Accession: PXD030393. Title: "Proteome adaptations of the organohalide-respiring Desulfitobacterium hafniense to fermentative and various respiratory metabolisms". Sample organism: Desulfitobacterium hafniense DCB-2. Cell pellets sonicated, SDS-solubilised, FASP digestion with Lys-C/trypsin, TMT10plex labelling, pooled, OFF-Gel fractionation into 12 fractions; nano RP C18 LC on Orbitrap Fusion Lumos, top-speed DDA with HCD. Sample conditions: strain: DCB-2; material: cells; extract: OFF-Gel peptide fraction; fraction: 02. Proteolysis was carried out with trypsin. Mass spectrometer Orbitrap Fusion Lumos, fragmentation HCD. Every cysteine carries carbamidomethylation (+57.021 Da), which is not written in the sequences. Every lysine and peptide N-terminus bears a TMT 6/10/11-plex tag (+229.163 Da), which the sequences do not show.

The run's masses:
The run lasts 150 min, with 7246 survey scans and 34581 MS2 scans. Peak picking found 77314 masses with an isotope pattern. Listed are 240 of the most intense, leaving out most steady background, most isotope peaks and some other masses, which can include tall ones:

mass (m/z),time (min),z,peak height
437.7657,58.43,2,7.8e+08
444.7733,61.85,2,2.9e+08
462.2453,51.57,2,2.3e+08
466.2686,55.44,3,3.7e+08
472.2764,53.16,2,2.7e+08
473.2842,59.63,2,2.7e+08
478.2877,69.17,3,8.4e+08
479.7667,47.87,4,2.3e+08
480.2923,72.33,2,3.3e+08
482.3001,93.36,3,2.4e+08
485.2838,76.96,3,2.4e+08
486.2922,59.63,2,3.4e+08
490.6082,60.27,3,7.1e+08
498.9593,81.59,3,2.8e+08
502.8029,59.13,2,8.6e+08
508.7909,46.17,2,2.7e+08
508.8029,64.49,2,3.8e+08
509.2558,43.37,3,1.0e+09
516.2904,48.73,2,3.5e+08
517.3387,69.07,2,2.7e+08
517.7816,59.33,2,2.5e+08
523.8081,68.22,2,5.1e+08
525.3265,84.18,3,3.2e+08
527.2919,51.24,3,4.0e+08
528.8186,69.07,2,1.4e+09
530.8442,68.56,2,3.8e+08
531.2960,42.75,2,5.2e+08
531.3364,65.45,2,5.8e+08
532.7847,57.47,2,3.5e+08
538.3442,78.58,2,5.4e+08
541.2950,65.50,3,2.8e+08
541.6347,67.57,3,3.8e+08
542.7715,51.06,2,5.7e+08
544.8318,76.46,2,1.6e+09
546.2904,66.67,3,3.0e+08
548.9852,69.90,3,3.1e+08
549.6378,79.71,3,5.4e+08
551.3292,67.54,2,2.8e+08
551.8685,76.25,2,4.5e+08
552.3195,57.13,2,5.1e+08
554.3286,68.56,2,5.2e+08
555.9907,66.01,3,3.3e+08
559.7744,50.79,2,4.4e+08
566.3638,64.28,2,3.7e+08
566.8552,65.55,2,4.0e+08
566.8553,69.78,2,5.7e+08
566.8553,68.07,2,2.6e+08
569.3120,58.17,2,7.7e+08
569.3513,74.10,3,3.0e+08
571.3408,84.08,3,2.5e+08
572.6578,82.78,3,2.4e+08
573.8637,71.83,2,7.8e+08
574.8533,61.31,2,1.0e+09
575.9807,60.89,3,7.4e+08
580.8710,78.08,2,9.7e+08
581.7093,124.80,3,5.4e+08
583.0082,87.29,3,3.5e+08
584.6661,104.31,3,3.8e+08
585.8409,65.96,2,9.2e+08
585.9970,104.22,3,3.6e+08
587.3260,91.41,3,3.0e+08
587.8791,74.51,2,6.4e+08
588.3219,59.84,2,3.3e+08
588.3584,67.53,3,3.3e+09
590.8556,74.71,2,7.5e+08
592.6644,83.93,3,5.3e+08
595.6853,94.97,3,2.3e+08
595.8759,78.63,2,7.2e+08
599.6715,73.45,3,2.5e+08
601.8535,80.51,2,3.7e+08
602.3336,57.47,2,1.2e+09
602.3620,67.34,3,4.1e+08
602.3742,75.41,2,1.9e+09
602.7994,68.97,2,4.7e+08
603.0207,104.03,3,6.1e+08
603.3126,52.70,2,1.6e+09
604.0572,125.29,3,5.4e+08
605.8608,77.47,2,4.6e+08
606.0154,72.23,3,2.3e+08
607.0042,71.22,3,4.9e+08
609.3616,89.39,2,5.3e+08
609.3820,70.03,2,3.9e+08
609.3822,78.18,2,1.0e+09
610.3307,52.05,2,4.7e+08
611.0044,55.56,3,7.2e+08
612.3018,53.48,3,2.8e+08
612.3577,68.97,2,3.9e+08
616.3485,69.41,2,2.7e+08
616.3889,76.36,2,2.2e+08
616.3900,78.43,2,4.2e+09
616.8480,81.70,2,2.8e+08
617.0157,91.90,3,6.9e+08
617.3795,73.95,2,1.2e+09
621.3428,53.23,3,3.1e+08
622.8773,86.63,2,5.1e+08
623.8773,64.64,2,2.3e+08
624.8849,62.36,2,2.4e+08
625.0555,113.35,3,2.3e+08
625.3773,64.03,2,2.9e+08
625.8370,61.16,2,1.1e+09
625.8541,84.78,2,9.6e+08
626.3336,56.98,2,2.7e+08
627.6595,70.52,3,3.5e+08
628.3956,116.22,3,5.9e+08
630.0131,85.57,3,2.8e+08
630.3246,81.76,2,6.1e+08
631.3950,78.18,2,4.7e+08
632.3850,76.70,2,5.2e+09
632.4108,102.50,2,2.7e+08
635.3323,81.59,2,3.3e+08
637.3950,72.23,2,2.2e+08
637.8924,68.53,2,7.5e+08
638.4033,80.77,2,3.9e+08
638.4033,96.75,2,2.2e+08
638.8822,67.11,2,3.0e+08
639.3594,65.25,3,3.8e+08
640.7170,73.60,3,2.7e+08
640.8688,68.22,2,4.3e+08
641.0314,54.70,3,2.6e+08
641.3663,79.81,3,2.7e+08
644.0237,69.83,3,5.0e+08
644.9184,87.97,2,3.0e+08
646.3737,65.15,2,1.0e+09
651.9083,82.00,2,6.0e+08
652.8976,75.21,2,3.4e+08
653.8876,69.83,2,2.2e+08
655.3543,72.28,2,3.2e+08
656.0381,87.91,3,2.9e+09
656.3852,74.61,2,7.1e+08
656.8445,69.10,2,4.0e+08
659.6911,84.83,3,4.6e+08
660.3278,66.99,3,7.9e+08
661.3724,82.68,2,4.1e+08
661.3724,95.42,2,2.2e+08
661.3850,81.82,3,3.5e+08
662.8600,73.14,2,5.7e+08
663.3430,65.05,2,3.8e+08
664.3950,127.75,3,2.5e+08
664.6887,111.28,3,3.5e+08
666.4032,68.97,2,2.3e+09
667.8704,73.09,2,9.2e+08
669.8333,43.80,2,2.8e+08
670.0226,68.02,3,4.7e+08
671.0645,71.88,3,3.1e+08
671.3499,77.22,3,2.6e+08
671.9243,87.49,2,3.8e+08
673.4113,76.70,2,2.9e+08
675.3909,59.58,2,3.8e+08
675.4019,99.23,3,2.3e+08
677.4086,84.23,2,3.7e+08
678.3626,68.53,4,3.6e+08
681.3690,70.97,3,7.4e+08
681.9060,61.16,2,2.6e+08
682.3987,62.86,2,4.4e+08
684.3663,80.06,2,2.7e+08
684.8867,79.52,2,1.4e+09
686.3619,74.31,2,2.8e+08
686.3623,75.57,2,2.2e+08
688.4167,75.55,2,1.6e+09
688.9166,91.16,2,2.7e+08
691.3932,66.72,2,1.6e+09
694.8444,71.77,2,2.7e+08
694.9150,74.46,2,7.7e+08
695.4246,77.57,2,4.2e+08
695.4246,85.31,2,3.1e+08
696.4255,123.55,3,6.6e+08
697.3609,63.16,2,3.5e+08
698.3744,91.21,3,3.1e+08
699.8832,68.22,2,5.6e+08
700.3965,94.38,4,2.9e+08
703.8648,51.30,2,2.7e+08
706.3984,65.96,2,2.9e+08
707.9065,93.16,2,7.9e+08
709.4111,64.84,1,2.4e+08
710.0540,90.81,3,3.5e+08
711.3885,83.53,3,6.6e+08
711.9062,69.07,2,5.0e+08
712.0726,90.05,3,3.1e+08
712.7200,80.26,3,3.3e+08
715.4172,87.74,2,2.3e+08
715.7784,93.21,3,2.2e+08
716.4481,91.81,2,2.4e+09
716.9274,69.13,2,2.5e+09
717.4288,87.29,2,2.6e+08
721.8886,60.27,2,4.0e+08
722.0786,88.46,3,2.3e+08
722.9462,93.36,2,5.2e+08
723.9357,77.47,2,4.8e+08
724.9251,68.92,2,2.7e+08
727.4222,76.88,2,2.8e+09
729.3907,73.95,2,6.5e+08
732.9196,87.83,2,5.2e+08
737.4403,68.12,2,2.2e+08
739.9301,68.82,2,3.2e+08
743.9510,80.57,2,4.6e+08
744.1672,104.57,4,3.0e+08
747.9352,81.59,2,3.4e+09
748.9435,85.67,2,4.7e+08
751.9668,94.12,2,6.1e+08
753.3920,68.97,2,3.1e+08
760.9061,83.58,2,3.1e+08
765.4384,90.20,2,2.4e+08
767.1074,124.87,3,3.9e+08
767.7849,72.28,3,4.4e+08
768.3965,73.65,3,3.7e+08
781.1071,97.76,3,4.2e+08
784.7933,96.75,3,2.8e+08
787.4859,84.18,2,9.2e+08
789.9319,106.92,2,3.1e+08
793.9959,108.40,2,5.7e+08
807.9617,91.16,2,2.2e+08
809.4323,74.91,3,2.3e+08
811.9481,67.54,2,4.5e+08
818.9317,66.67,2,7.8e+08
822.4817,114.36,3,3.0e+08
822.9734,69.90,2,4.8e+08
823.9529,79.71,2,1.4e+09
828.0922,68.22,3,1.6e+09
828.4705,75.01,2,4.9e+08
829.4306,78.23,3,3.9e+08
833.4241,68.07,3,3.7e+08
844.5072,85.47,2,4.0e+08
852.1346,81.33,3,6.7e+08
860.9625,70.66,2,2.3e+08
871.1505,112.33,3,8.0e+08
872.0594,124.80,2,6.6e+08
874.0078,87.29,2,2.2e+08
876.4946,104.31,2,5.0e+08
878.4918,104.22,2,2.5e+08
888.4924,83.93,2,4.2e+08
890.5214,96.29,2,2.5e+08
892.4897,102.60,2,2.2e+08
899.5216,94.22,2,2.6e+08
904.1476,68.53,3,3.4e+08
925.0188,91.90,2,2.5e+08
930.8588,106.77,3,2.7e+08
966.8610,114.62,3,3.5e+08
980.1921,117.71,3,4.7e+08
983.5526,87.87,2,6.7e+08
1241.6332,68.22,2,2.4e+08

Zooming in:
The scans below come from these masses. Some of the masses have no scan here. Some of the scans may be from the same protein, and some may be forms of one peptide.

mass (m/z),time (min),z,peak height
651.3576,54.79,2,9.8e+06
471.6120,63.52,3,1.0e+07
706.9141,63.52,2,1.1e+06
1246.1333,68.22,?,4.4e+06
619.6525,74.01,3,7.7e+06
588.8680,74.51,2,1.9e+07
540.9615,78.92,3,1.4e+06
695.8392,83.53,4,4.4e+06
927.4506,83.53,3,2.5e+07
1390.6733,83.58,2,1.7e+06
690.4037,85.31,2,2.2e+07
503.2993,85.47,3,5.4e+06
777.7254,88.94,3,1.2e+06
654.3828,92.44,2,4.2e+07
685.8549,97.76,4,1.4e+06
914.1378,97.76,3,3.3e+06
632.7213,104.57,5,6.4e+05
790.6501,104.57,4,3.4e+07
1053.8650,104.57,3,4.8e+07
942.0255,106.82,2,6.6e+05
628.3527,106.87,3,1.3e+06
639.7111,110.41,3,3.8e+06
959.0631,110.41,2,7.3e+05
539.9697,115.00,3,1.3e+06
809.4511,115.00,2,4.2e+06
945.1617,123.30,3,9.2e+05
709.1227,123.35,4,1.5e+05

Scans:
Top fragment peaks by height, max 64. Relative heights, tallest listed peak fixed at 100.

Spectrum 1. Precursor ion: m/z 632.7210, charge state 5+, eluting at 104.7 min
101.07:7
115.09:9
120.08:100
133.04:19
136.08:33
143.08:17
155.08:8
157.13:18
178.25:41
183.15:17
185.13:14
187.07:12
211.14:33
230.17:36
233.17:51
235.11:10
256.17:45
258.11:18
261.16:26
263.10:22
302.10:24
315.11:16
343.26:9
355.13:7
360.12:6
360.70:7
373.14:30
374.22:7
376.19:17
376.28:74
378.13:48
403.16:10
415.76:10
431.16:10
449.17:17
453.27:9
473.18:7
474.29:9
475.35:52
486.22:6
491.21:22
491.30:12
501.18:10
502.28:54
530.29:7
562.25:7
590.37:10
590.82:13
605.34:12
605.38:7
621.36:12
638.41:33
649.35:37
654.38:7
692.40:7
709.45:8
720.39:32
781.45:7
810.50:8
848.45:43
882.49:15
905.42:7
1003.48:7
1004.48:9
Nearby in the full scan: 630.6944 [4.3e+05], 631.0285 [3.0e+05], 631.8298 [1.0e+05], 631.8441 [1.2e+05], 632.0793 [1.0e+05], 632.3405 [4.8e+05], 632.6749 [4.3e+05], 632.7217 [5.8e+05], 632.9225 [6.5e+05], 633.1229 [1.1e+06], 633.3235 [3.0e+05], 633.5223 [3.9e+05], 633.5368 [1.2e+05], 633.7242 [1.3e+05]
Annotated peaks: y1 (376.28), y2 (475.35), y3 (638.41), y4 (709.45), y5 (810.50), b2 (374.22), b3 (502.28), b4 (649.35), b5 (720.39), b6 (848.45), a3 (474.29), a4 (621.36), a5 (692.40), internal-CPG (315.11), internal-PLLE (453.27), internal-PGCGE (501.18), Imm-Q (101.07), Imm-F (120.08), Imm-C(cam) (133.04), Imm-Y (136.08), whole tag (230.17)
Peptide candidates: {"GSQFAQPLLEFNGACPGCGETAYVK": "90%"}
From: Pyruvate:ferredoxin oxidoreductase (Dhaf_0054, B8FY18)

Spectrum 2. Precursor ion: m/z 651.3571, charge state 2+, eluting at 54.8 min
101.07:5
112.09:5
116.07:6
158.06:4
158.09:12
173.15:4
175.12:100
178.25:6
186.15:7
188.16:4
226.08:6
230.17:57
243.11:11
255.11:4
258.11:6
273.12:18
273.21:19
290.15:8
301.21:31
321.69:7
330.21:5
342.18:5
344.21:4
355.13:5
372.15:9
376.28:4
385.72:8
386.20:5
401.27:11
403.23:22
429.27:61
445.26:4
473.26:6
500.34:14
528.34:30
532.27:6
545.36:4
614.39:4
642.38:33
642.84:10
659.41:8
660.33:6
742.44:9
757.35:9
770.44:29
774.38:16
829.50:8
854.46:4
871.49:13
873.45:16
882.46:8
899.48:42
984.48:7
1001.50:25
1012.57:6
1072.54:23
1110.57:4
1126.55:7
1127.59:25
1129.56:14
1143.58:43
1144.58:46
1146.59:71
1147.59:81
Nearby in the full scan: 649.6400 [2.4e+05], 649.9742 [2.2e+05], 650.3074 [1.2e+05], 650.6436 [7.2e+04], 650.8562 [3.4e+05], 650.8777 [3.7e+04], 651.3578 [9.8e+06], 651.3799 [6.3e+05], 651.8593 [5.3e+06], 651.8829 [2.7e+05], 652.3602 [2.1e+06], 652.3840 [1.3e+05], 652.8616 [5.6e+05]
Annotated peaks: y1 (175.12), y2 (290.15), y3 (403.23), y4 (532.27), y5 (660.33), y6 (774.38), y7 (873.45), y8 (1001.50), b1 (301.21), b2 (429.27), b3 (528.34), b4 (642.38), b5 (770.44), b6 (899.48), b7 (1012.57), b8 (1127.59), y1-NH3 (158.09), y2-NH3 (273.12), y3-NH3 (386.20), y6-NH3 (757.35), y8-NH3 (984.48), b6-NH3 (882.46), b8-NH3 (1110.57), a1 (273.21), a2 (401.27), a3 (500.34), a4 (614.39), a5 (742.44), a6 (871.49), prec-NH3(2+) (642.84), internal-NQ (243.11), internal-QE (258.11), internal-QVN (342.18), internal-NQE (372.15), Imm-Q (101.07), Imm-R-NH3 (112.09), whole tag (230.17)
Peptide candidates: {"AQVNQEIDR": "99%"}
From: Uroporphyrinogen-III decarboxylase-like protein (Dhaf_2125, B8FS23)

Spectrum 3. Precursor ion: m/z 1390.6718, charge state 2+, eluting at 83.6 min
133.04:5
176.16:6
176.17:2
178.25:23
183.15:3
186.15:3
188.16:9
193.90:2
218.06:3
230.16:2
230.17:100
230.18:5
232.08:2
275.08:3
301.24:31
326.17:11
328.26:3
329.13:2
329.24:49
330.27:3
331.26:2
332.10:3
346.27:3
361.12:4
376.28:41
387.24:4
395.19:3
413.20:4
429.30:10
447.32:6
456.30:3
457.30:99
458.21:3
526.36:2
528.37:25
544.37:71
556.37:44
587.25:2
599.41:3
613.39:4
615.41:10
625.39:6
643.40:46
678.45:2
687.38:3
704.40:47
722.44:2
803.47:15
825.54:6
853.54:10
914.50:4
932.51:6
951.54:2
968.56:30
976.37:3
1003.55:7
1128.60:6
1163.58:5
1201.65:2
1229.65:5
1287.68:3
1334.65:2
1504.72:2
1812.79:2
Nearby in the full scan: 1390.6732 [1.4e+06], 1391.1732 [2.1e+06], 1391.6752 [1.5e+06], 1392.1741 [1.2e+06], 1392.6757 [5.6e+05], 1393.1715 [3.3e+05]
Annotated peaks: y1 (376.28), y2 (447.32), y3 (544.37), y4 (704.40), y5 (803.47), y6 (932.51), y7 (1003.55), y8 (1163.58), y10 (1334.65), y14 (1812.79), b1 (329.24), b2 (457.30), b3 (556.37), b4 (643.40), b6 (853.54), b7 (968.56), b8 (1128.60), b9 (1229.65), y3-H2O (526.36), y4-NH3 (687.38), y6-H2O (914.50), b4-H2O (625.39), b5-H2O (722.44), b7-NH3 (951.54), a1 (301.24), a2 (429.30), a3 (528.37), a4 (615.41), a6 (825.54), a9 (1201.65), internal-GC (218.06), internal-CA (232.08), internal-NC (275.08), internal-PLD (326.17), internal-CPA (329.13), internal-CGN (332.10), internal-CAE (361.12), internal-SPLD (413.20), internal-PLDCT (587.25), Imm-C(cam) (133.04), whole tag (230.17)
Peptide candidates: {"VQVSPLDCTGCGNCAEVCPAK": "99%"}
From: Pyruvate:ferredoxin oxidoreductase (Dhaf_0054, B8FY18)

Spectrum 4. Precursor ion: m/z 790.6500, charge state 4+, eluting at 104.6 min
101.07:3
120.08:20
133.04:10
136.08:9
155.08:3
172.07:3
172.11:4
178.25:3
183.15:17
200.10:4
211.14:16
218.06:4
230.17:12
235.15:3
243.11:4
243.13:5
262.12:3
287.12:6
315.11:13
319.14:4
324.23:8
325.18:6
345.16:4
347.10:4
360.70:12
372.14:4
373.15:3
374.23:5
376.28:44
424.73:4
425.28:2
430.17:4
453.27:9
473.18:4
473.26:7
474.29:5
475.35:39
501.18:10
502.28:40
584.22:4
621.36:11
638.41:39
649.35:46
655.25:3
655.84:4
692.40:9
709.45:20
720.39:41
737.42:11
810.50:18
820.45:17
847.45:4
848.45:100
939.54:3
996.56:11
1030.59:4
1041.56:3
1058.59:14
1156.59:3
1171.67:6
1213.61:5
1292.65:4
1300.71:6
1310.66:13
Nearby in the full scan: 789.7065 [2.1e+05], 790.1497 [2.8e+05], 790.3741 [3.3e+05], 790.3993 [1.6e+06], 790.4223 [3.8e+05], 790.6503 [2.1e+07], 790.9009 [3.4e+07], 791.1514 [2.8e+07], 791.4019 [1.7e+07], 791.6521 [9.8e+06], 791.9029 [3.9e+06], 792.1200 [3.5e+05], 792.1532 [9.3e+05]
The same neutral mass as scan 1, in a different charge state and at about the same time. The peaks in common include that scan's b4, b5, b6, y1, y2, y3, y4 and y5.
Annotated peaks: y1 (376.28), y2 (475.35), y3 (638.41), y4 (709.45), y5 (810.50), y6 (939.54), y7 (996.56), y8 (1156.59), y9 (1213.61), y10 (1310.66), y10(2+) (655.84), b2 (374.23), b3 (502.28), b4 (649.35), b5 (720.39), b6 (848.45), b8 (1058.59), b9 (1171.67), b10 (1300.71), y10-H2O (1292.65), b8-NH3 (1041.56), a3 (474.29), a4 (621.36), a5 (692.40), a6 (820.45), a8 (1030.59), internal-PG (155.08), internal-NG (172.07), internal-AQ-CO (172.11), internal-PL-CO (183.15), internal-AQ (200.10), internal-PL (211.14), internal-GC (218.06), internal-NGA (243.11), internal-LE (243.13), internal-FN (262.12), internal-CPG (315.11), internal-FNG (319.14), internal-PLL (324.23), internal-CGE (347.10), internal-PGCG (372.14), internal-PLLE (453.27), internal-PGCGE (501.18), Imm-Q (101.07), Imm-F (120.08), Imm-C(cam) (133.04), Imm-Y (136.08), whole tag (230.17)
Peptide candidates: {"GSQFAQPLLEFNGACPGCGETAYVK": "99%"}
From: Pyruvate:ferredoxin oxidoreductase (Dhaf_0054, B8FY18)

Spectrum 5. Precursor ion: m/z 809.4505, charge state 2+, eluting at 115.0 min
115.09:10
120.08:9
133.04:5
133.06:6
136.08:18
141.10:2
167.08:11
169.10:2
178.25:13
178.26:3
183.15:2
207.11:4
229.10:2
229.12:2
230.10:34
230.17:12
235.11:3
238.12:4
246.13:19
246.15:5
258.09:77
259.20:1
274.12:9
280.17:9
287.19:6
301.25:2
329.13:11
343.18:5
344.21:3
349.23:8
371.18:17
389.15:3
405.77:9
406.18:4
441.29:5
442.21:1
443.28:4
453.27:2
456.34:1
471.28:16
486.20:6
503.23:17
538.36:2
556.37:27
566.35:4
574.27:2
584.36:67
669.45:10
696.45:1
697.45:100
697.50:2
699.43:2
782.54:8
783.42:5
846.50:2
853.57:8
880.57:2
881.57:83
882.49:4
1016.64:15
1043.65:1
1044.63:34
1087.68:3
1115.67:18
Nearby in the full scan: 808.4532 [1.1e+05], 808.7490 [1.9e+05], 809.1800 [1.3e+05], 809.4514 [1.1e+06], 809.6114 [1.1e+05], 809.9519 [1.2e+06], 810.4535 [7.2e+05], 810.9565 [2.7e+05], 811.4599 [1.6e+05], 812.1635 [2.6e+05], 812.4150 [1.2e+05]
Annotated peaks: y1 (133.06), y2 (246.15), y3 (406.18), y4 (503.23), y5 (574.27), b1 (287.19), b3 (471.28), b4 (584.36), b5 (697.45), b7 (881.57), b8 (1044.63), b9 (1115.67), y2-NH3 (229.12), y3-NH3 (389.15), y4-NH3 (486.20), b3-H2O (453.27), b4-H2O (566.35), a1 (259.20), a3 (443.28), a4 (556.37), a5 (669.45), a7 (853.57), a8 (1016.64), a9 (1087.68), internal-AP-CO (141.10), internal-AP (169.10), internal-AY-CO (207.11), internal-PC-CO (230.10), internal-AY (235.11), internal-CI-CO (246.13), internal-PC (258.09), internal-CI (274.12), internal-APC (329.13), internal-PCI (371.18), internal-APCI (442.21), Imm-C(cam) (133.04), Imm-Y (136.08), whole tag (230.17)
Peptide candidates: {"GPSIIIAYAPCIN": "99%"}
From: Pyruvate:ferredoxin oxidoreductase (Dhaf_0054, B8FY18)

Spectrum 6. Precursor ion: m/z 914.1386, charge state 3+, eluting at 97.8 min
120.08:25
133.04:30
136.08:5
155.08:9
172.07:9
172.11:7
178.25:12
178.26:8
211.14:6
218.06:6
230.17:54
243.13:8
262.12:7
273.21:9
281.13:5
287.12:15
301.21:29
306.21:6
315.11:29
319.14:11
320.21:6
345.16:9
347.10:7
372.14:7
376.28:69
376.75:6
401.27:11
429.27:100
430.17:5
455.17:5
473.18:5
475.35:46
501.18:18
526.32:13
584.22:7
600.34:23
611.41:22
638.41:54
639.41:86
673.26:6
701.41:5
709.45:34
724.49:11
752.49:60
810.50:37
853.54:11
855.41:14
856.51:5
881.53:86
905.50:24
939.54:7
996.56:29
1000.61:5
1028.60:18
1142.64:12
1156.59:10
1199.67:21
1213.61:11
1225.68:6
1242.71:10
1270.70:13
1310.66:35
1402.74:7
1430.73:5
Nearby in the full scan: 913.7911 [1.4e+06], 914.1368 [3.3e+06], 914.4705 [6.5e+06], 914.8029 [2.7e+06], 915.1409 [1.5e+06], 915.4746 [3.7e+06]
Compared with scan 1, the neutral mass is about 419.17 Da lighter. Shared peaks include scan 1's y1, y2, y3, y4 and y5. Moved by the same mass: scan 1's b5 to 301.21 (b1 here), b6 to 429.27 (b2 here).
Annotated peaks: y1 (376.28), y2 (475.35), y3 (638.41), y4 (709.45), y5 (810.50), y6 (939.54), y7 (996.56), y8 (1156.59), y9 (1213.61), y10 (1310.66), b1 (301.21), b2 (429.27), b3 (526.32), b4 (639.41), b5 (752.49), b6 (881.53), b7 (1028.60), b8 (1142.64), b9 (1199.67), b10 (1270.70), b11 (1430.73), a1 (273.21), a2 (401.27), a4 (611.41), a5 (724.49), a6 (853.54), a7 (1000.61), a10 (1242.71), a11 (1402.74), internal-PG (155.08), internal-NG (172.07), internal-PL (211.14), internal-GC (218.06), internal-LE (243.13), internal-FN (262.12), internal-CPG (315.11), internal-FNG (319.14), internal-CGE (347.10), internal-PGCG (372.14), internal-PGCGE (501.18), internal-PLLEF (600.34), Imm-F (120.08), Imm-C(cam) (133.04), Imm-Y (136.08), whole tag (230.17)
Peptide candidates: {"AQPLLEFNGACPGCGETAYVK": "99%"}
From: Pyruvate:ferredoxin oxidoreductase (Dhaf_0054, B8FY18)

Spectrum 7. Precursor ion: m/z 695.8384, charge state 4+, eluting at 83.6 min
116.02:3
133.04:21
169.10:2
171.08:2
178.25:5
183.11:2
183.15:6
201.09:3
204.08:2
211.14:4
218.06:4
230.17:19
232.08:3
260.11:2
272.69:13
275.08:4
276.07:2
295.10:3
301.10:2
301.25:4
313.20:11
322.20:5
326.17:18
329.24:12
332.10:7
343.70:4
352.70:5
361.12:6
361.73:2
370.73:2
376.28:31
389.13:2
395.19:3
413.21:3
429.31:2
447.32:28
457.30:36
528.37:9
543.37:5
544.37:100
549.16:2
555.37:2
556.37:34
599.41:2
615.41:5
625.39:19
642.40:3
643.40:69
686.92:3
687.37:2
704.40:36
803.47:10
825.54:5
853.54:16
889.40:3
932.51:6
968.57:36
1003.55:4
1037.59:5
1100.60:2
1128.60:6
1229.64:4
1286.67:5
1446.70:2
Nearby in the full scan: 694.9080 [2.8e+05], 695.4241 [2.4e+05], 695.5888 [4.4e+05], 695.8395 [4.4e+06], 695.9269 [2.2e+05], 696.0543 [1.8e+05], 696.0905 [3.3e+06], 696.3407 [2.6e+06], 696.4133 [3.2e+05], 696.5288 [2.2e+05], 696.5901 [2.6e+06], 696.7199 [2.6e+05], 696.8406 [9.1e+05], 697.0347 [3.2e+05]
The same neutral mass as scan 3, in a different charge state and at about the same time. The peaks in common include scan 3's b9, y1, y2, y3, y4, y5, y6 and y7.
Annotated peaks: y1 (376.28), y2 (447.32), y3 (544.37), y3(2+) (272.69), y4 (704.40), y4(2+) (352.70), y5 (803.47), y6 (932.51), y7 (1003.55), b1 (329.24), b2 (457.30), b3 (556.37), b4 (643.40), b6 (853.54), b7 (968.57), b8 (1128.60), b9 (1229.64), b10 (1286.67), b11 (1446.70), y4-NH3 (687.37), b4-H2O (625.39), a1 (301.25), a2 (429.31), a3 (528.37), a4 (615.41), a6 (825.54), a8 (1100.60), internal-PA (169.10), internal-PL-CO (183.15), internal-AE (201.09), internal-CA-CO (204.08), internal-PL (211.14), internal-GC (218.06), internal-CA (232.08), internal-VC (260.11), internal-NC (275.08), internal-DC (276.07), internal-PLD (326.17), internal-CGN (332.10), internal-CAE (361.12), internal-GCGN (389.13), internal-SPLD (413.21), Imm-C(cam) (133.04), whole tag (230.17)
Peptide candidates: {"VQVSPLDCTGCGNCAEVCPAK": "99%"}
From: Pyruvate:ferredoxin oxidoreductase (Dhaf_0054, B8FY18)

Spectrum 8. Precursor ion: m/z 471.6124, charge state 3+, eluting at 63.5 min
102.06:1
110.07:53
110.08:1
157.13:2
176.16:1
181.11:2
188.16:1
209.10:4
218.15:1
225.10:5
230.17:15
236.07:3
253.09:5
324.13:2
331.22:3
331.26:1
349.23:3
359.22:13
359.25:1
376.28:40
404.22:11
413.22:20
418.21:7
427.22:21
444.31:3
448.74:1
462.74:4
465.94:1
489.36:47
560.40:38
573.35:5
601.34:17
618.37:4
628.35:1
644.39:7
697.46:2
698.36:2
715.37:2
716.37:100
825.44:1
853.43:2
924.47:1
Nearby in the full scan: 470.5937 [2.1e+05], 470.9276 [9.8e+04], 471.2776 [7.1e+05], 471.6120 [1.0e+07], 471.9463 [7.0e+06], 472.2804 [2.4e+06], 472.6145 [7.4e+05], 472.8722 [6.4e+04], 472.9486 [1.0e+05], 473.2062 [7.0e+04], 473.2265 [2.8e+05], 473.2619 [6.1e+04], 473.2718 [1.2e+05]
Annotated peaks: y1 (376.28), y2 (489.36), y3 (560.40), y4 (697.46), y4(2+) (349.23), b1 (359.22), b3 (601.34), b4 (716.37), b5 (853.43), b5(2+) (427.22), b6 (924.47), b6(2+) (462.74), y1-NH3 (359.25), b4-H2O (698.36), b5-H2O(2+) (418.21), a1 (331.22), a2 (444.31), a3 (573.35), a5 (825.44), internal-HA-CO (181.11), internal-HA (209.10), internal-DH-CO (225.10), internal-DH (253.09), internal-DHA (324.13), Imm-E (102.06), Imm-H (110.07), whole tag (230.17)
Peptide candidates: {"ELEDHAIK": "99%"}
From: Sulfatase (Dhaf_3211, B8G1H8)

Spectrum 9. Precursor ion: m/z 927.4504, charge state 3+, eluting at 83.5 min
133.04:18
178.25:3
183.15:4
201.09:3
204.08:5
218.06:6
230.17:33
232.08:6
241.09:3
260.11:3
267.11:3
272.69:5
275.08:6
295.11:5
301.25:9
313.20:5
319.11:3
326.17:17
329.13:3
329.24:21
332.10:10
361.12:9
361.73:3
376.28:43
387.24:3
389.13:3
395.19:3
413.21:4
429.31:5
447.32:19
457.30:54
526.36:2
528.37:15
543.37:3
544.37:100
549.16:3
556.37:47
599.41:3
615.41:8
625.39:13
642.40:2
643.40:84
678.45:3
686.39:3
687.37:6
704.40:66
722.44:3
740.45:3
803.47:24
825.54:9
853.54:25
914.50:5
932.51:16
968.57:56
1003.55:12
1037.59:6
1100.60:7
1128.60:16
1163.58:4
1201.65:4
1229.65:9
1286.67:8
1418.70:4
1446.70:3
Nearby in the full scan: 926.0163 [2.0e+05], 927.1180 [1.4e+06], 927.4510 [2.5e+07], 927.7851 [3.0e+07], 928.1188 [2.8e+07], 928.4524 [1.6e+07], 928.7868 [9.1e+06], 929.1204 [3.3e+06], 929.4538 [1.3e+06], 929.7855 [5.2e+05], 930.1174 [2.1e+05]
Same neutral mass as scan 3, at another charge and at about the same time. Shared peaks include scan 3's y1, y2, y3, y4, y5, y6, y7 and y8.
Annotated peaks: y1 (376.28), y2 (447.32), y3 (544.37), y3(2+) (272.69), y4 (704.40), y5 (803.47), y6 (932.51), y7 (1003.55), y8 (1163.58), b1 (329.24), b2 (457.30), b3 (556.37), b4 (643.40), b5 (740.45), b6 (853.54), b7 (968.57), b8 (1128.60), b9 (1229.65), b10 (1286.67), b11 (1446.70), y3-H2O (526.36), y4-H2O (686.39), y4-NH3 (687.37), y6-H2O (914.50), b4-H2O (625.39), b5-H2O (722.44), a1 (301.25), a2 (429.31), a3 (528.37), a4 (615.41), a6 (825.54), a8 (1100.60), a9 (1201.65), a11 (1418.70), internal-AE (201.09), internal-CA-CO (204.08), internal-GC (218.06), internal-CA (232.08), internal-VC (260.11), internal-NC (275.08), internal-CTG (319.11), internal-PLD (326.17), internal-CPA (329.13), internal-CGN (332.10), internal-CAE (361.12), internal-GCGN (389.13), internal-SPLD (413.21), Imm-C(cam) (133.04), whole tag (230.17)
Peptide candidates: {"VQVSPLDCTGCGNCAEVCPAK": "99%"}
From: Pyruvate:ferredoxin oxidoreductase (Dhaf_0054, B8FY18)

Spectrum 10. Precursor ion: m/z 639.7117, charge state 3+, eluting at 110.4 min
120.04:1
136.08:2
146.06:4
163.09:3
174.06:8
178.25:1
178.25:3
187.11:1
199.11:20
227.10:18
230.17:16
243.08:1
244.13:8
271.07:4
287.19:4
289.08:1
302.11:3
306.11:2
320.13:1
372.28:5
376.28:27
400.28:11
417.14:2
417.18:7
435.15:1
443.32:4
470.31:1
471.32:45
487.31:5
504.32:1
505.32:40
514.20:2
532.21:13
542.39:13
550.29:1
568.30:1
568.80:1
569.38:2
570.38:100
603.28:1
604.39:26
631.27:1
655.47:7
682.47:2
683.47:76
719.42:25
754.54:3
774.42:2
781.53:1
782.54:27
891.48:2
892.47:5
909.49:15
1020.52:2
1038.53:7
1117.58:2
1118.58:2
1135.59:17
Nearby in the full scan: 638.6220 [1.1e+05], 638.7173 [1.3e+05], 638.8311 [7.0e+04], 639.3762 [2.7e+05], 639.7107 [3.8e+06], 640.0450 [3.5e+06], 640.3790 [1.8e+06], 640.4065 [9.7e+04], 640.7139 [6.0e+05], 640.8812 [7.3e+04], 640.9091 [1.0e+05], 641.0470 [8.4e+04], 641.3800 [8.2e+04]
Annotated peaks: y1 (376.28), y2 (505.32), y3 (604.39), y4 (719.42), y5 (909.49), y6 (1038.53), y7 (1135.59), y7(2+) (568.30), b1 (287.19), b2 (400.28), b3 (471.32), b4 (570.38), b5 (683.47), b6 (782.54), y2-H2O (487.31), y5-H2O (891.48), y5-NH3 (892.47), y6-H2O (1020.52), y7-H2O (1117.58), a2 (372.28), a3 (443.32), a4 (542.39), a5 (655.47), a6 (754.54), internal-PE-CO (199.11), internal-PE (227.10), internal-EW[+3.9949]-H2O (302.11), internal-W[+3.9949]D (306.11), internal-EW[+3.9949] (320.13), internal-EW[+3.9949]D-H2O (417.14), internal-PEW[+3.9949] (417.18), internal-EW[+3.9949]D (435.15), internal-PEW[+3.9949]D (532.21), internal-PEW[+3.9949]DV (631.27), whole tag (230.17), y7(2+) iso1 (568.80), y7-H2O iso1 (1118.58)
Peptide candidates: {"GIAVIVPEW[+3.9949]DVEK": "90%"}
From: Pyruvate:ferredoxin oxidoreductase (Dhaf_0054, B8FY18)

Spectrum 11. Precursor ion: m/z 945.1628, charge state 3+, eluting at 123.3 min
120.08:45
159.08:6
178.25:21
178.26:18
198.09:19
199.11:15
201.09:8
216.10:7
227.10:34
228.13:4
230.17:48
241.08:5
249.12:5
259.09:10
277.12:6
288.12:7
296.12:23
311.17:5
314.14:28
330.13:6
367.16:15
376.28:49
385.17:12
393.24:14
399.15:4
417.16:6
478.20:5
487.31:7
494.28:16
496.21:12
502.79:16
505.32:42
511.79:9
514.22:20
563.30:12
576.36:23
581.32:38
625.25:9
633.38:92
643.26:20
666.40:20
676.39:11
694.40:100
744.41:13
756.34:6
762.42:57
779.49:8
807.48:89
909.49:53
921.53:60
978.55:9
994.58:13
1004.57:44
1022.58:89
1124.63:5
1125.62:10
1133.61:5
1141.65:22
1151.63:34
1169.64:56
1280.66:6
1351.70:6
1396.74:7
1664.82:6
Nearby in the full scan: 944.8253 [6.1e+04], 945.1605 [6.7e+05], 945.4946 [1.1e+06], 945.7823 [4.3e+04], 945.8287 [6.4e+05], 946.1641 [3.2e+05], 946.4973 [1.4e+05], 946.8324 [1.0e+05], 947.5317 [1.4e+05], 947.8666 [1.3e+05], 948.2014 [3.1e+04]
Annotated peaks: y1 (376.28), y2 (505.32), y3 (576.36), y4 (633.38), y5 (762.42), y6 (909.49), y7(2+) (511.79), y9 (1280.66), y10 (1351.70), y13 (1664.82), b1 (393.24), b2 (494.28), b3 (581.32), b4 (694.40), b5 (807.48), b6 (921.53), b7 (1022.58), b8 (1169.64), y2-H2O (487.31), y5-H2O (744.41), y7-H2O(2+) (502.79), y8-H2O (1133.61), b3-H2O (563.30), b4-H2O (676.39), b7-H2O (1004.57), a4 (666.40), a5 (779.49), a7 (994.58), a8 (1141.65), internal-SA (159.08), internal-NT-H2O (198.09), internal-PE-CO (199.11), internal-AE (201.09), internal-NT (216.10), internal-PE (227.10), internal-IN (228.13), internal-EE-H2O (241.08), internal-TF (249.12), internal-EE (259.09), internal-FE (277.12), internal-ESA (288.12), internal-PES-H2O (296.12), internal-PES (314.14), internal-AEE (330.13), internal-PESA (385.17), internal-ESAE (417.16), internal-PESAE (514.22), internal-PESAEE (643.26), Imm-F (120.08), whole tag (230.17)
Peptide candidates: {"YTSLINTFPESAEELFEGAEK": "99%"}
From: Pyruvate:ferredoxin oxidoreductase (Dhaf_0054, B8FY18)

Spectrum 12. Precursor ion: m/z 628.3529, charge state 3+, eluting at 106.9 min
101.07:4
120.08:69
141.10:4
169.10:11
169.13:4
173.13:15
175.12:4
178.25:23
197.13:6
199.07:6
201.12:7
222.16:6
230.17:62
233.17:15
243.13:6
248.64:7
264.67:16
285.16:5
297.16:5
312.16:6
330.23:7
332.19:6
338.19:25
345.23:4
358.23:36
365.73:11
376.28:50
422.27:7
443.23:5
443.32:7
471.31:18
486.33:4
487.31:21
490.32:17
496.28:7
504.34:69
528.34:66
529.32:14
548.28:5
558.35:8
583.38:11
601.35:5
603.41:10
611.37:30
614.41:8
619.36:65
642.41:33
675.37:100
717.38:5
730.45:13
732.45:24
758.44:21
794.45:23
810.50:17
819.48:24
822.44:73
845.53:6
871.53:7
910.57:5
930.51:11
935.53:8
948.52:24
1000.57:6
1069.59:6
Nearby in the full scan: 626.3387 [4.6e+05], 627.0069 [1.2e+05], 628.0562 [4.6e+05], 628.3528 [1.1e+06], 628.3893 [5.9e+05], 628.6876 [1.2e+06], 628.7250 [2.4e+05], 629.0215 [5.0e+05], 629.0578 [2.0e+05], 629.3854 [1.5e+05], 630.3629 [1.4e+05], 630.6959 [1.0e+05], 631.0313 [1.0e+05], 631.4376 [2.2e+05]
Annotated peaks: y1 (376.28), y2 (504.34), y3 (619.36), y4 (732.45), y5 (819.48), y6 (948.52), b1 (358.23), b2 (471.31), b3 (528.34), b4 (675.37), b5 (822.44), b6 (935.53), y2-H2O (486.33), y2-NH3 (487.31), y3-H2O (601.35), y6-H2O (930.51), b4-CH4SO (611.37), b5-CH4SO (758.44), b6-CH4SO (871.53), b7-CH4SO (1000.57), a1 (330.23), a2 (443.32), a5 (794.45), internal-SL-CO (173.13), internal-SL (201.12), internal-IE (243.13), Imm-Q (101.07), Imm-F (120.08), whole tag (230.17)
Peptide candidates: {"QIGM[+15.9949]FIESLDQK": "99%"}
From: Sulfatase (Dhaf_3211, B8G1H8)

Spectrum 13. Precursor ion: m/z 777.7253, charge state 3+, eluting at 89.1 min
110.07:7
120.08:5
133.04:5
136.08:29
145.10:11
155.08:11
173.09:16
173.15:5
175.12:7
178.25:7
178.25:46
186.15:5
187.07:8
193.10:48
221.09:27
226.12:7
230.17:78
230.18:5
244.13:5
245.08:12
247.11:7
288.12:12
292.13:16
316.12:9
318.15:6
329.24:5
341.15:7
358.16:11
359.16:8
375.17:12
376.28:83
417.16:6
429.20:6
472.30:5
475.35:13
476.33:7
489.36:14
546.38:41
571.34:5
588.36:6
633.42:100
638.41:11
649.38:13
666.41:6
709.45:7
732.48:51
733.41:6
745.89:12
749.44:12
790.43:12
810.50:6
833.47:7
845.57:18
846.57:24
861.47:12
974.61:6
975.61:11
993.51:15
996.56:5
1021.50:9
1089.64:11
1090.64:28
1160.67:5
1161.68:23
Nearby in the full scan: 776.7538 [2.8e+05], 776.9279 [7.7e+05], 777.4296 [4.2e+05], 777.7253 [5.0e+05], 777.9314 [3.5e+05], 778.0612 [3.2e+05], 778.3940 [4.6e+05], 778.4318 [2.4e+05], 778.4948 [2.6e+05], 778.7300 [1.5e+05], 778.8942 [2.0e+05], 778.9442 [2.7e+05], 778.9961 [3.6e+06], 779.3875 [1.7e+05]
Compared with scan 6, this peptide measures about 409.24 Da lighter. Shared peaks include scan 6's y1, y2, y3, y4, y5 and y7. Moved by the same mass: scan 6's b6 to 472.30 (b2 here), b8 to 733.41 (b4 here), b9 to 790.43 (b5 here), b10 to 861.47 (b6 here), b11 to 1021.50 (b7 here).
Annotated peaks: y1 (376.28), y2 (475.35), y3 (638.41), y4 (709.45), y5 (810.50), y7 (996.56), b2 (472.30), b4 (733.41), b5 (790.43), b6 (861.47), b7 (1021.50), a6 (833.47), a7 (993.51), Imm-F (120.08), Imm-C(cam) (133.04), Imm-Y (136.08), whole tag (230.17)
Peptide candidates: {"LEFNGACPGCGETAYVK": "99%"}
From: Pyruvate:ferredoxin oxidoreductase (Dhaf_0054, B8FY18)

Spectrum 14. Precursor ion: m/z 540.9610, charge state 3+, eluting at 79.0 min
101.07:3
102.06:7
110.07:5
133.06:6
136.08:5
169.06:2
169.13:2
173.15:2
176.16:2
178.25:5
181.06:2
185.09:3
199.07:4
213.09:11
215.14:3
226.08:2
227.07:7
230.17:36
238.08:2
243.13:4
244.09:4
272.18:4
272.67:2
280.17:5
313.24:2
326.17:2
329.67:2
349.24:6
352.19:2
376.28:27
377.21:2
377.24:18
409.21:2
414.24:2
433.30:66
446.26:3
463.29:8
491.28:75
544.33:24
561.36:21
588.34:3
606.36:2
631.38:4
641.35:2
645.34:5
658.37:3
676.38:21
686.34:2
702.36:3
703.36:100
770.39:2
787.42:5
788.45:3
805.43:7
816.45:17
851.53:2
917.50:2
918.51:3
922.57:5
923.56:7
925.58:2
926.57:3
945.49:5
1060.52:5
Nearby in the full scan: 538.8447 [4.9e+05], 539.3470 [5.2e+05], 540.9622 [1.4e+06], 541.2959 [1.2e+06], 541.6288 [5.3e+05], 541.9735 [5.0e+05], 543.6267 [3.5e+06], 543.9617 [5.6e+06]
Annotated peaks: y1 (376.28), y2 (433.30), y3 (561.36), y4 (676.38), y5 (805.43), y6 (918.51), b1 (377.24), b2 (491.28), b3 (588.34), b4 (703.36), b5 (816.45), b6 (945.49), b7 (1060.52), y3-NH3 (544.33), y3-NH3(2+) (272.67), y4-H2O (658.37), y5-H2O (787.42), b4-NH3 (686.34), a1 (349.24), a2 (463.29), a5 (788.45), a6 (917.50), internal-PD-CO (185.09), internal-PD (213.09), internal-LE-CO (215.14), internal-LE (243.13), internal-DQ (244.09), internal-PDL (326.17), Imm-Q (101.07), Imm-E (102.06), whole tag (230.17)
Peptide candidates: {"FNPDLEDQGK": "99%"}
From: Pyruvate:ferredoxin oxidoreductase (Dhaf_0054, B8FY18)

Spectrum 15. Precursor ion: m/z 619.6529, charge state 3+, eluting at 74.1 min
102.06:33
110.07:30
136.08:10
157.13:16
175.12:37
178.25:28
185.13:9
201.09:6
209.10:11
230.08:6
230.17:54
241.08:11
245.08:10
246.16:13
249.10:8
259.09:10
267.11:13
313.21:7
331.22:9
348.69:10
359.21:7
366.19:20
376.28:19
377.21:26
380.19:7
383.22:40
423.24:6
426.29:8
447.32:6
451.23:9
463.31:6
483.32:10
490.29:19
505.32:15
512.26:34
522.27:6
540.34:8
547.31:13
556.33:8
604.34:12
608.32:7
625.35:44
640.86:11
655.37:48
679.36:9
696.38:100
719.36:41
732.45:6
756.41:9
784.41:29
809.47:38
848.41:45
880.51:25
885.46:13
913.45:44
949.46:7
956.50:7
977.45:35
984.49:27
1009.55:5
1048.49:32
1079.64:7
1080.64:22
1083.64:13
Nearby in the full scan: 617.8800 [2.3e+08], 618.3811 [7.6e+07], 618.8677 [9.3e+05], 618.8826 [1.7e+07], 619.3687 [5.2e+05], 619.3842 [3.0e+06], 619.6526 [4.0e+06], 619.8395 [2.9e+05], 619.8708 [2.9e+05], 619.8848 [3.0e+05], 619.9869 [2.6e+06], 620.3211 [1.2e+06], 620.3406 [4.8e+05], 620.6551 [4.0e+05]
Annotated peaks: y1 (175.12), y2 (246.16), y3 (383.22), y4 (512.26), y5 (625.35), y6 (696.38), y6(2+) (348.69), y7 (809.47), y8 (880.51), y9 (1009.55), b1 (377.21), b2 (490.29), b3 (547.31), b4 (604.34), b5 (719.36), b6 (848.41), b7 (977.45), b8 (1048.49), y3-NH3 (366.19), y5-NH3 (608.32), y6-NH3 (679.36), b2-CH4SO (426.29), b3-CH4SO (483.32), b4-CH4SO (540.34), b5-CH4SO (655.37), b6-CH4SO (784.41), b7-CH4SO (913.45), b8-CH4SO (984.49), a7 (949.46), internal-AI-CO (157.13), internal-AI (185.13), internal-EA (201.09), internal-HA (209.10), internal-GGD (230.08), internal-EE-H2O (241.08), internal-DE (245.08), internal-EH-H2O (249.10), internal-EE (259.09), internal-EH (267.11), internal-LEH (380.19), internal-ALEH (451.23), Imm-E (102.06), Imm-H (110.07), whole tag (230.17)
Peptide candidates: {"M[+15.9949]LGGDEEAIALEHAR": "99%"}
From: DNA repair protein RecN (Dhaf_3483, B8FQ40)

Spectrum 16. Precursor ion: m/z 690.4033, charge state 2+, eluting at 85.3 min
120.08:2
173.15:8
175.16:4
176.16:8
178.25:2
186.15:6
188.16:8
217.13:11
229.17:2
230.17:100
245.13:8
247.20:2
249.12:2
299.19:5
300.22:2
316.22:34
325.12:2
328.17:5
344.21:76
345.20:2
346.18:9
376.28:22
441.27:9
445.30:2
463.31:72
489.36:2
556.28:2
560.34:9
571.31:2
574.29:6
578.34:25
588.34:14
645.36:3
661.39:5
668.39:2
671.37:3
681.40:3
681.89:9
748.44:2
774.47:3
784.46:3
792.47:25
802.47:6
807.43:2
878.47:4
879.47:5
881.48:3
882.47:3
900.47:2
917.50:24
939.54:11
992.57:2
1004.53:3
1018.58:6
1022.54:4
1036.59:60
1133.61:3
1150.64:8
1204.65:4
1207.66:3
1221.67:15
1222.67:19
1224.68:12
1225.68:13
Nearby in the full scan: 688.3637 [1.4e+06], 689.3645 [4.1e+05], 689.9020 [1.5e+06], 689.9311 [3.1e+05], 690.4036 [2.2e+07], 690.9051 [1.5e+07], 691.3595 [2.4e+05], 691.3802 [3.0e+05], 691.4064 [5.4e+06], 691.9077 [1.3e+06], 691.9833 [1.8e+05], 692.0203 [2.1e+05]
Annotated peaks: y1 (376.28), y2 (463.31), y3 (578.34), y5 (792.47), y6 (939.54), y7 (1036.59), b1 (344.21), b2 (441.27), b3 (588.34), b5 (802.47), b6 (917.50), b7 (1004.53), y2-H2O (445.30), y5-H2O (774.47), y7-H2O (1018.58), b3-NH3 (571.31), b4-H2O (671.37), b5-H2O (784.46), b6-NH3 (900.47), a1 (316.22), a3 (560.34), prec-H2O(2+) (681.40), prec-NH3(2+) (681.89), internal-PF-CO (217.13), internal-PF (245.13), internal-FT (249.12), internal-PFT-H2O (328.17), internal-PFT (346.18), internal-PFTLD (574.29), Imm-F (120.08), whole tag (230.17)
Peptide candidates: {"NPFTLDSK": "99%"}
From: Pyruvate:ferredoxin oxidoreductase (Dhaf_0054, B8FY18)

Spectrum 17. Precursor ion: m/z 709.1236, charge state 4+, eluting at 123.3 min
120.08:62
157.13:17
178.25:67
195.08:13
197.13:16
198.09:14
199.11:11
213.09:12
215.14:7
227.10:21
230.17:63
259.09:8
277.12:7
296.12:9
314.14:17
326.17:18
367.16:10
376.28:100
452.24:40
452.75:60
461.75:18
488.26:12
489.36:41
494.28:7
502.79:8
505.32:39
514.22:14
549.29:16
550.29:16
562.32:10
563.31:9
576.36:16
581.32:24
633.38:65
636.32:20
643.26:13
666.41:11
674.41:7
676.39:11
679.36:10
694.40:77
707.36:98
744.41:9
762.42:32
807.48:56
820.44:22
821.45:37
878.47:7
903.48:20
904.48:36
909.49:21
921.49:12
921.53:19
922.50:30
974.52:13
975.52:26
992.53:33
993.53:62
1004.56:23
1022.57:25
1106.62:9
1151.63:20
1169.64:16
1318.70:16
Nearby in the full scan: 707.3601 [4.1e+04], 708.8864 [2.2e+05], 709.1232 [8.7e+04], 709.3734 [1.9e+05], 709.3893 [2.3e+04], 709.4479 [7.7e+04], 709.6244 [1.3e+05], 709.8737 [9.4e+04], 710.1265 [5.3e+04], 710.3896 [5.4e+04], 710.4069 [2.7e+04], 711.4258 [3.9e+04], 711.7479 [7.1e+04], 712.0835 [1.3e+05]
The same neutral mass as scan 11, in a different charge state and at about the same time. Shared peaks include scan 11's b7, b8, y1, y2, y3, y4, y5 and y6.
Annotated peaks: y1 (376.28), y2 (505.32), y3 (576.36), y4 (633.38), y5 (762.42), y6 (909.49), y8 (1151.63), b2 (494.28), b3 (581.32), b4 (694.40), b5 (807.48), b6 (921.53), b7 (1022.57), b8 (1169.64), y5-H2O (744.41), y7-H2O(2+) (502.79), b3-H2O (563.31), b4-H2O (676.39), b7-H2O (1004.56), a4 (666.41), internal-PE-CO (199.11), internal-PE (227.10), internal-EE (259.09), internal-FE (277.12), internal-PES-H2O (296.12), internal-PES (314.14), internal-PESAE (514.22), internal-PESAEE (643.26), Imm-F (120.08), whole tag (230.17)
Peptide candidates: {"YTSLINTFPESAEELFEGAEK": "98%"}
From: Pyruvate:ferredoxin oxidoreductase (Dhaf_0054, B8FY18)

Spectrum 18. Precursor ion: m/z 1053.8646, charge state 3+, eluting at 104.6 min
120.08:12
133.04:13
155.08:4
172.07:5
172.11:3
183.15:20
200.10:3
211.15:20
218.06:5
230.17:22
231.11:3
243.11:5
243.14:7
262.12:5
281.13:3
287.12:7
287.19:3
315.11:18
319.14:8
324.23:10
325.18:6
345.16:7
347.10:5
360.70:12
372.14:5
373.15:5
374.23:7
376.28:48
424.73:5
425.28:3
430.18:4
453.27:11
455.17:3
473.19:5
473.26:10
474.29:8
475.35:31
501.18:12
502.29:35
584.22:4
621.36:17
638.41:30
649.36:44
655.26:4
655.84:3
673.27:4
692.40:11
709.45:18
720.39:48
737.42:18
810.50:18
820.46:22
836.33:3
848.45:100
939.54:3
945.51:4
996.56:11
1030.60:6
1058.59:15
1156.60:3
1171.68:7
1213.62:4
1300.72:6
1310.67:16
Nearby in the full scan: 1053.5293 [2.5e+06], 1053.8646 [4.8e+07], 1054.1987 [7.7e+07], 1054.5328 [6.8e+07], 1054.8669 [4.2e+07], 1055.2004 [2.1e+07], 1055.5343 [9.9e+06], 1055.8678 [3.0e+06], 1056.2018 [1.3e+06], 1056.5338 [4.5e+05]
The same neutral mass as scan 4, in a different charge state and at about the same time. Shared peaks include that scan's y4, y5, y6, y7, y8, y9, y10 and y10(2+).
Annotated peaks: y1 (376.28), y2 (475.35), y3 (638.41), y4 (709.45), y5 (810.50), y6 (939.54), y7 (996.56), y8 (1156.60), y9 (1213.62), y10 (1310.67), y10(2+) (655.84), b1 (287.19), b2 (374.23), b3 (502.29), b4 (649.36), b5 (720.39), b6 (848.45), b7 (945.51), b8 (1058.59), b9 (1171.68), b10 (1300.72), a3 (474.29), a4 (621.36), a5 (692.40), a6 (820.46), a8 (1030.60), internal-PG (155.08), internal-NG (172.07), internal-AQ-CO (172.11), internal-PL-CO (183.15), internal-AQ (200.10), internal-PL (211.15), internal-GC (218.06), internal-NGA (243.11), internal-LE (243.14), internal-FN (262.12), internal-CPG (315.11), internal-FNG (319.14), internal-PLL (324.23), internal-CGE (347.10), internal-PGCG (372.14), internal-PLLE (453.27), internal-PGCGE (501.18), Imm-F (120.08), Imm-C(cam) (133.04), whole tag (230.17)
Peptide candidates: {"GSQFAQPLLEFNGACPGCGETAYVK": "99%"}
From: Pyruvate:ferredoxin oxidoreductase (Dhaf_0054, B8FY18)

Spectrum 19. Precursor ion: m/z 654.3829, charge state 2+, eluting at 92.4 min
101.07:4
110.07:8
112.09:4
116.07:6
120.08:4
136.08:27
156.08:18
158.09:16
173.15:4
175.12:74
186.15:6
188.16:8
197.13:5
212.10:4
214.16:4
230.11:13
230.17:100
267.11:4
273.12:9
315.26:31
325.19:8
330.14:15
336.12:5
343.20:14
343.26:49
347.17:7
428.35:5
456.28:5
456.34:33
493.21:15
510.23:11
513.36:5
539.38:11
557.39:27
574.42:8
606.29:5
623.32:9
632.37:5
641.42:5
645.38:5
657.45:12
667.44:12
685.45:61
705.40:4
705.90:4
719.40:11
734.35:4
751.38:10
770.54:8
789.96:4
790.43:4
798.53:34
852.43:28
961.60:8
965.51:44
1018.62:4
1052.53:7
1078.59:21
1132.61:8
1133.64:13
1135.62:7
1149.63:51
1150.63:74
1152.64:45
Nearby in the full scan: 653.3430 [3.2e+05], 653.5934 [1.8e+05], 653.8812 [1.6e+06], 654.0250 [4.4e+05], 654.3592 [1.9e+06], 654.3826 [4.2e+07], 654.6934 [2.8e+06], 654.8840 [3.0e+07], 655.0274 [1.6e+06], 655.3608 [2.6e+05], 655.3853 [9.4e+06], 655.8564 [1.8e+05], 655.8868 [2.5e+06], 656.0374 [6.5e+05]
Annotated peaks: y1 (175.12), y3 (347.17), y4 (510.23), y5 (623.32), y6 (751.38), y7 (852.43), y8 (965.51), b1 (343.26), b2 (456.34), b3 (557.39), b4 (685.45), b5 (798.53), b6 (961.60), b7 (1018.62), b8 (1133.64), y1-NH3 (158.09), y2-NH3 (273.12), y3-NH3 (330.14), y4-NH3 (493.21), y5-NH3 (606.29), y6-NH3 (734.35), b3-H2O (539.38), b4-H2O (667.44), a1 (315.26), a2 (428.35), a4 (657.45), a5 (770.54), prec-H2O(2+) (645.38), internal-TQ-H2O (212.10), internal-TQ (230.11), internal-LTQ-H2O (325.19), internal-YGD (336.12), internal-LTQ (343.20), internal-LTQL (456.28), Imm-Q (101.07), Imm-R-NH3 (112.09), Imm-Y (136.08), whole tag (230.17)
Peptide candidates: {"LLTQLYGDR": "85%", "LITQLYGDR": "15%"}
From: Pyruvate:ferredoxin oxidoreductase (Dhaf_0054, B8FY18)

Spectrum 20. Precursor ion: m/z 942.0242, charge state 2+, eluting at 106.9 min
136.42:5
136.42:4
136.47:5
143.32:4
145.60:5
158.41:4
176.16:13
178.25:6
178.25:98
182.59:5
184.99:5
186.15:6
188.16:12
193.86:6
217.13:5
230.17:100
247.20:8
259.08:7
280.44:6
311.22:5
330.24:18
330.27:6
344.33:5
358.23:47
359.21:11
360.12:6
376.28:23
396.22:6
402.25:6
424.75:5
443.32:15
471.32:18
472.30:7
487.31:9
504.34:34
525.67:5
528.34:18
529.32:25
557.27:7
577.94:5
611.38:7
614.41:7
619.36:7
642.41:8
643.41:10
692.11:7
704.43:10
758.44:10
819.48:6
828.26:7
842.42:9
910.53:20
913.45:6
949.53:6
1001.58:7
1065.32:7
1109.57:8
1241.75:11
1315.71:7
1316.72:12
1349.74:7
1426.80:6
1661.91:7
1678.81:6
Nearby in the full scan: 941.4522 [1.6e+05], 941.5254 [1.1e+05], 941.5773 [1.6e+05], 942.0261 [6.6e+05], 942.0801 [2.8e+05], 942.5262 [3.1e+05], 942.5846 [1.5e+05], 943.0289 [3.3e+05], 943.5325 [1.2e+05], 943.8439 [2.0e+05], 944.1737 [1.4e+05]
Same neutral mass as scan 12, in a different charge state and at about the same time. The peaks in common include scan 12's b1, b2, b3, y1, y2, y3 and y5.
Annotated peaks: y1 (376.28), y2 (504.34), y3 (619.36), y5 (819.48), b1 (358.23), b2 (471.32), b3 (528.34), y2-NH3 (487.31), b4-CH4SO (611.38), b5-CH4SO (758.44), a1 (330.24), a2 (443.32), whole tag (230.17)
Peptide candidates: {"QIGM[+15.9949]FIESLDQK": "99%"}
From: Sulfatase (Dhaf_3211, B8G1H8)

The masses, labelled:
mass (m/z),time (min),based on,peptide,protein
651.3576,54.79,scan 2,AQVNQEIDR,Uroporphyrinogen-III decarboxylase-like protein (B8FS23)
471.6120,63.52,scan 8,ELEDHAIK,Sulfatase (B8G1H8)
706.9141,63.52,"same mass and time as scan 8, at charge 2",ELEDHAIK,Sulfatase (B8G1H8)
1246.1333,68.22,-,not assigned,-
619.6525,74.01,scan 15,M[+15.9949]LGGDEEAIALEHAR,DNA repair protein RecN (B8FQ40)
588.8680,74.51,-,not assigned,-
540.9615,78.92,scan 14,FNPDLEDQGK,Pyruvate:ferredoxin oxidoreductase (B8FY18)
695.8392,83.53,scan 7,VQVSPLDCTGCGNCAEVCPAK,Pyruvate:ferredoxin oxidoreductase (B8FY18)
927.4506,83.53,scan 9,VQVSPLDCTGCGNCAEVCPAK,Pyruvate:ferredoxin oxidoreductase (B8FY18)
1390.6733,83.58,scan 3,VQVSPLDCTGCGNCAEVCPAK,Pyruvate:ferredoxin oxidoreductase (B8FY18)
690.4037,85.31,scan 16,NPFTLDSK,Pyruvate:ferredoxin oxidoreductase (B8FY18)
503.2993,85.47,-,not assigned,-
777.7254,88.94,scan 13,LEFNGACPGCGETAYVK,Pyruvate:ferredoxin oxidoreductase (B8FY18)
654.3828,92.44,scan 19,LLTQLYGDR,Pyruvate:ferredoxin oxidoreductase (B8FY18)
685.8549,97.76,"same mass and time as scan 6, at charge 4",AQPLLEFNGACPGCGETAYVK,Pyruvate:ferredoxin oxidoreductase (B8FY18)
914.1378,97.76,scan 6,AQPLLEFNGACPGCGETAYVK,Pyruvate:ferredoxin oxidoreductase (B8FY18)
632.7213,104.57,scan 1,GSQFAQPLLEFNGACPGCGETAYVK,Pyruvate:ferredoxin oxidoreductase (B8FY18)
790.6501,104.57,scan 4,GSQFAQPLLEFNGACPGCGETAYVK,Pyruvate:ferredoxin oxidoreductase (B8FY18)
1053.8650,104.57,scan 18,GSQFAQPLLEFNGACPGCGETAYVK,Pyruvate:ferredoxin oxidoreductase (B8FY18)
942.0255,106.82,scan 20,QIGM[+15.9949]FIESLDQK,Sulfatase (B8G1H8)
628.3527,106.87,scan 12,QIGM[+15.9949]FIESLDQK,Sulfatase (B8G1H8)
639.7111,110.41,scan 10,GIAVIVPEW[+3.9949]DVEK,Pyruvate:ferredoxin oxidoreductase (B8FY18)
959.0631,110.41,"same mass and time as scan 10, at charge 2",GIAVIVPEW[+3.9949]DVEK,Pyruvate:ferredoxin oxidoreductase (B8FY18)
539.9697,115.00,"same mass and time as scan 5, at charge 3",GPSIIIAYAPCIN,Pyruvate:ferredoxin oxidoreductase (B8FY18)
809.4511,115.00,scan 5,GPSIIIAYAPCIN,Pyruvate:ferredoxin oxidoreductase (B8FY18)
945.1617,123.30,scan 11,YTSLINTFPESAEELFEGAEK,Pyruvate:ferredoxin oxidoreductase (B8FY18)
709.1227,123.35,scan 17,YTSLINTFPESAEELFEGAEK,Pyruvate:ferredoxin oxidoreductase (B8FY18)

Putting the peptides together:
- Scans 1, 3, 4, 5, 6, 7, 9, 10, 11, 13, 14, 16, 17, 18 and 19: 10 peptides of Pyruvate:ferredoxin oxidoreductase (Dhaf_0054, B8FY18). These scans cover residues 678-690, 740-760, 800-833, 1065-1077, 1105-1122 and 1138-1158 of its 1176 residues.
- Scans 8, 12 and 20: 2 peptides of Sulfatase (Dhaf_3211, B8G1H8). These scans cover residues 465-476 and 586-593 of its 612 residues.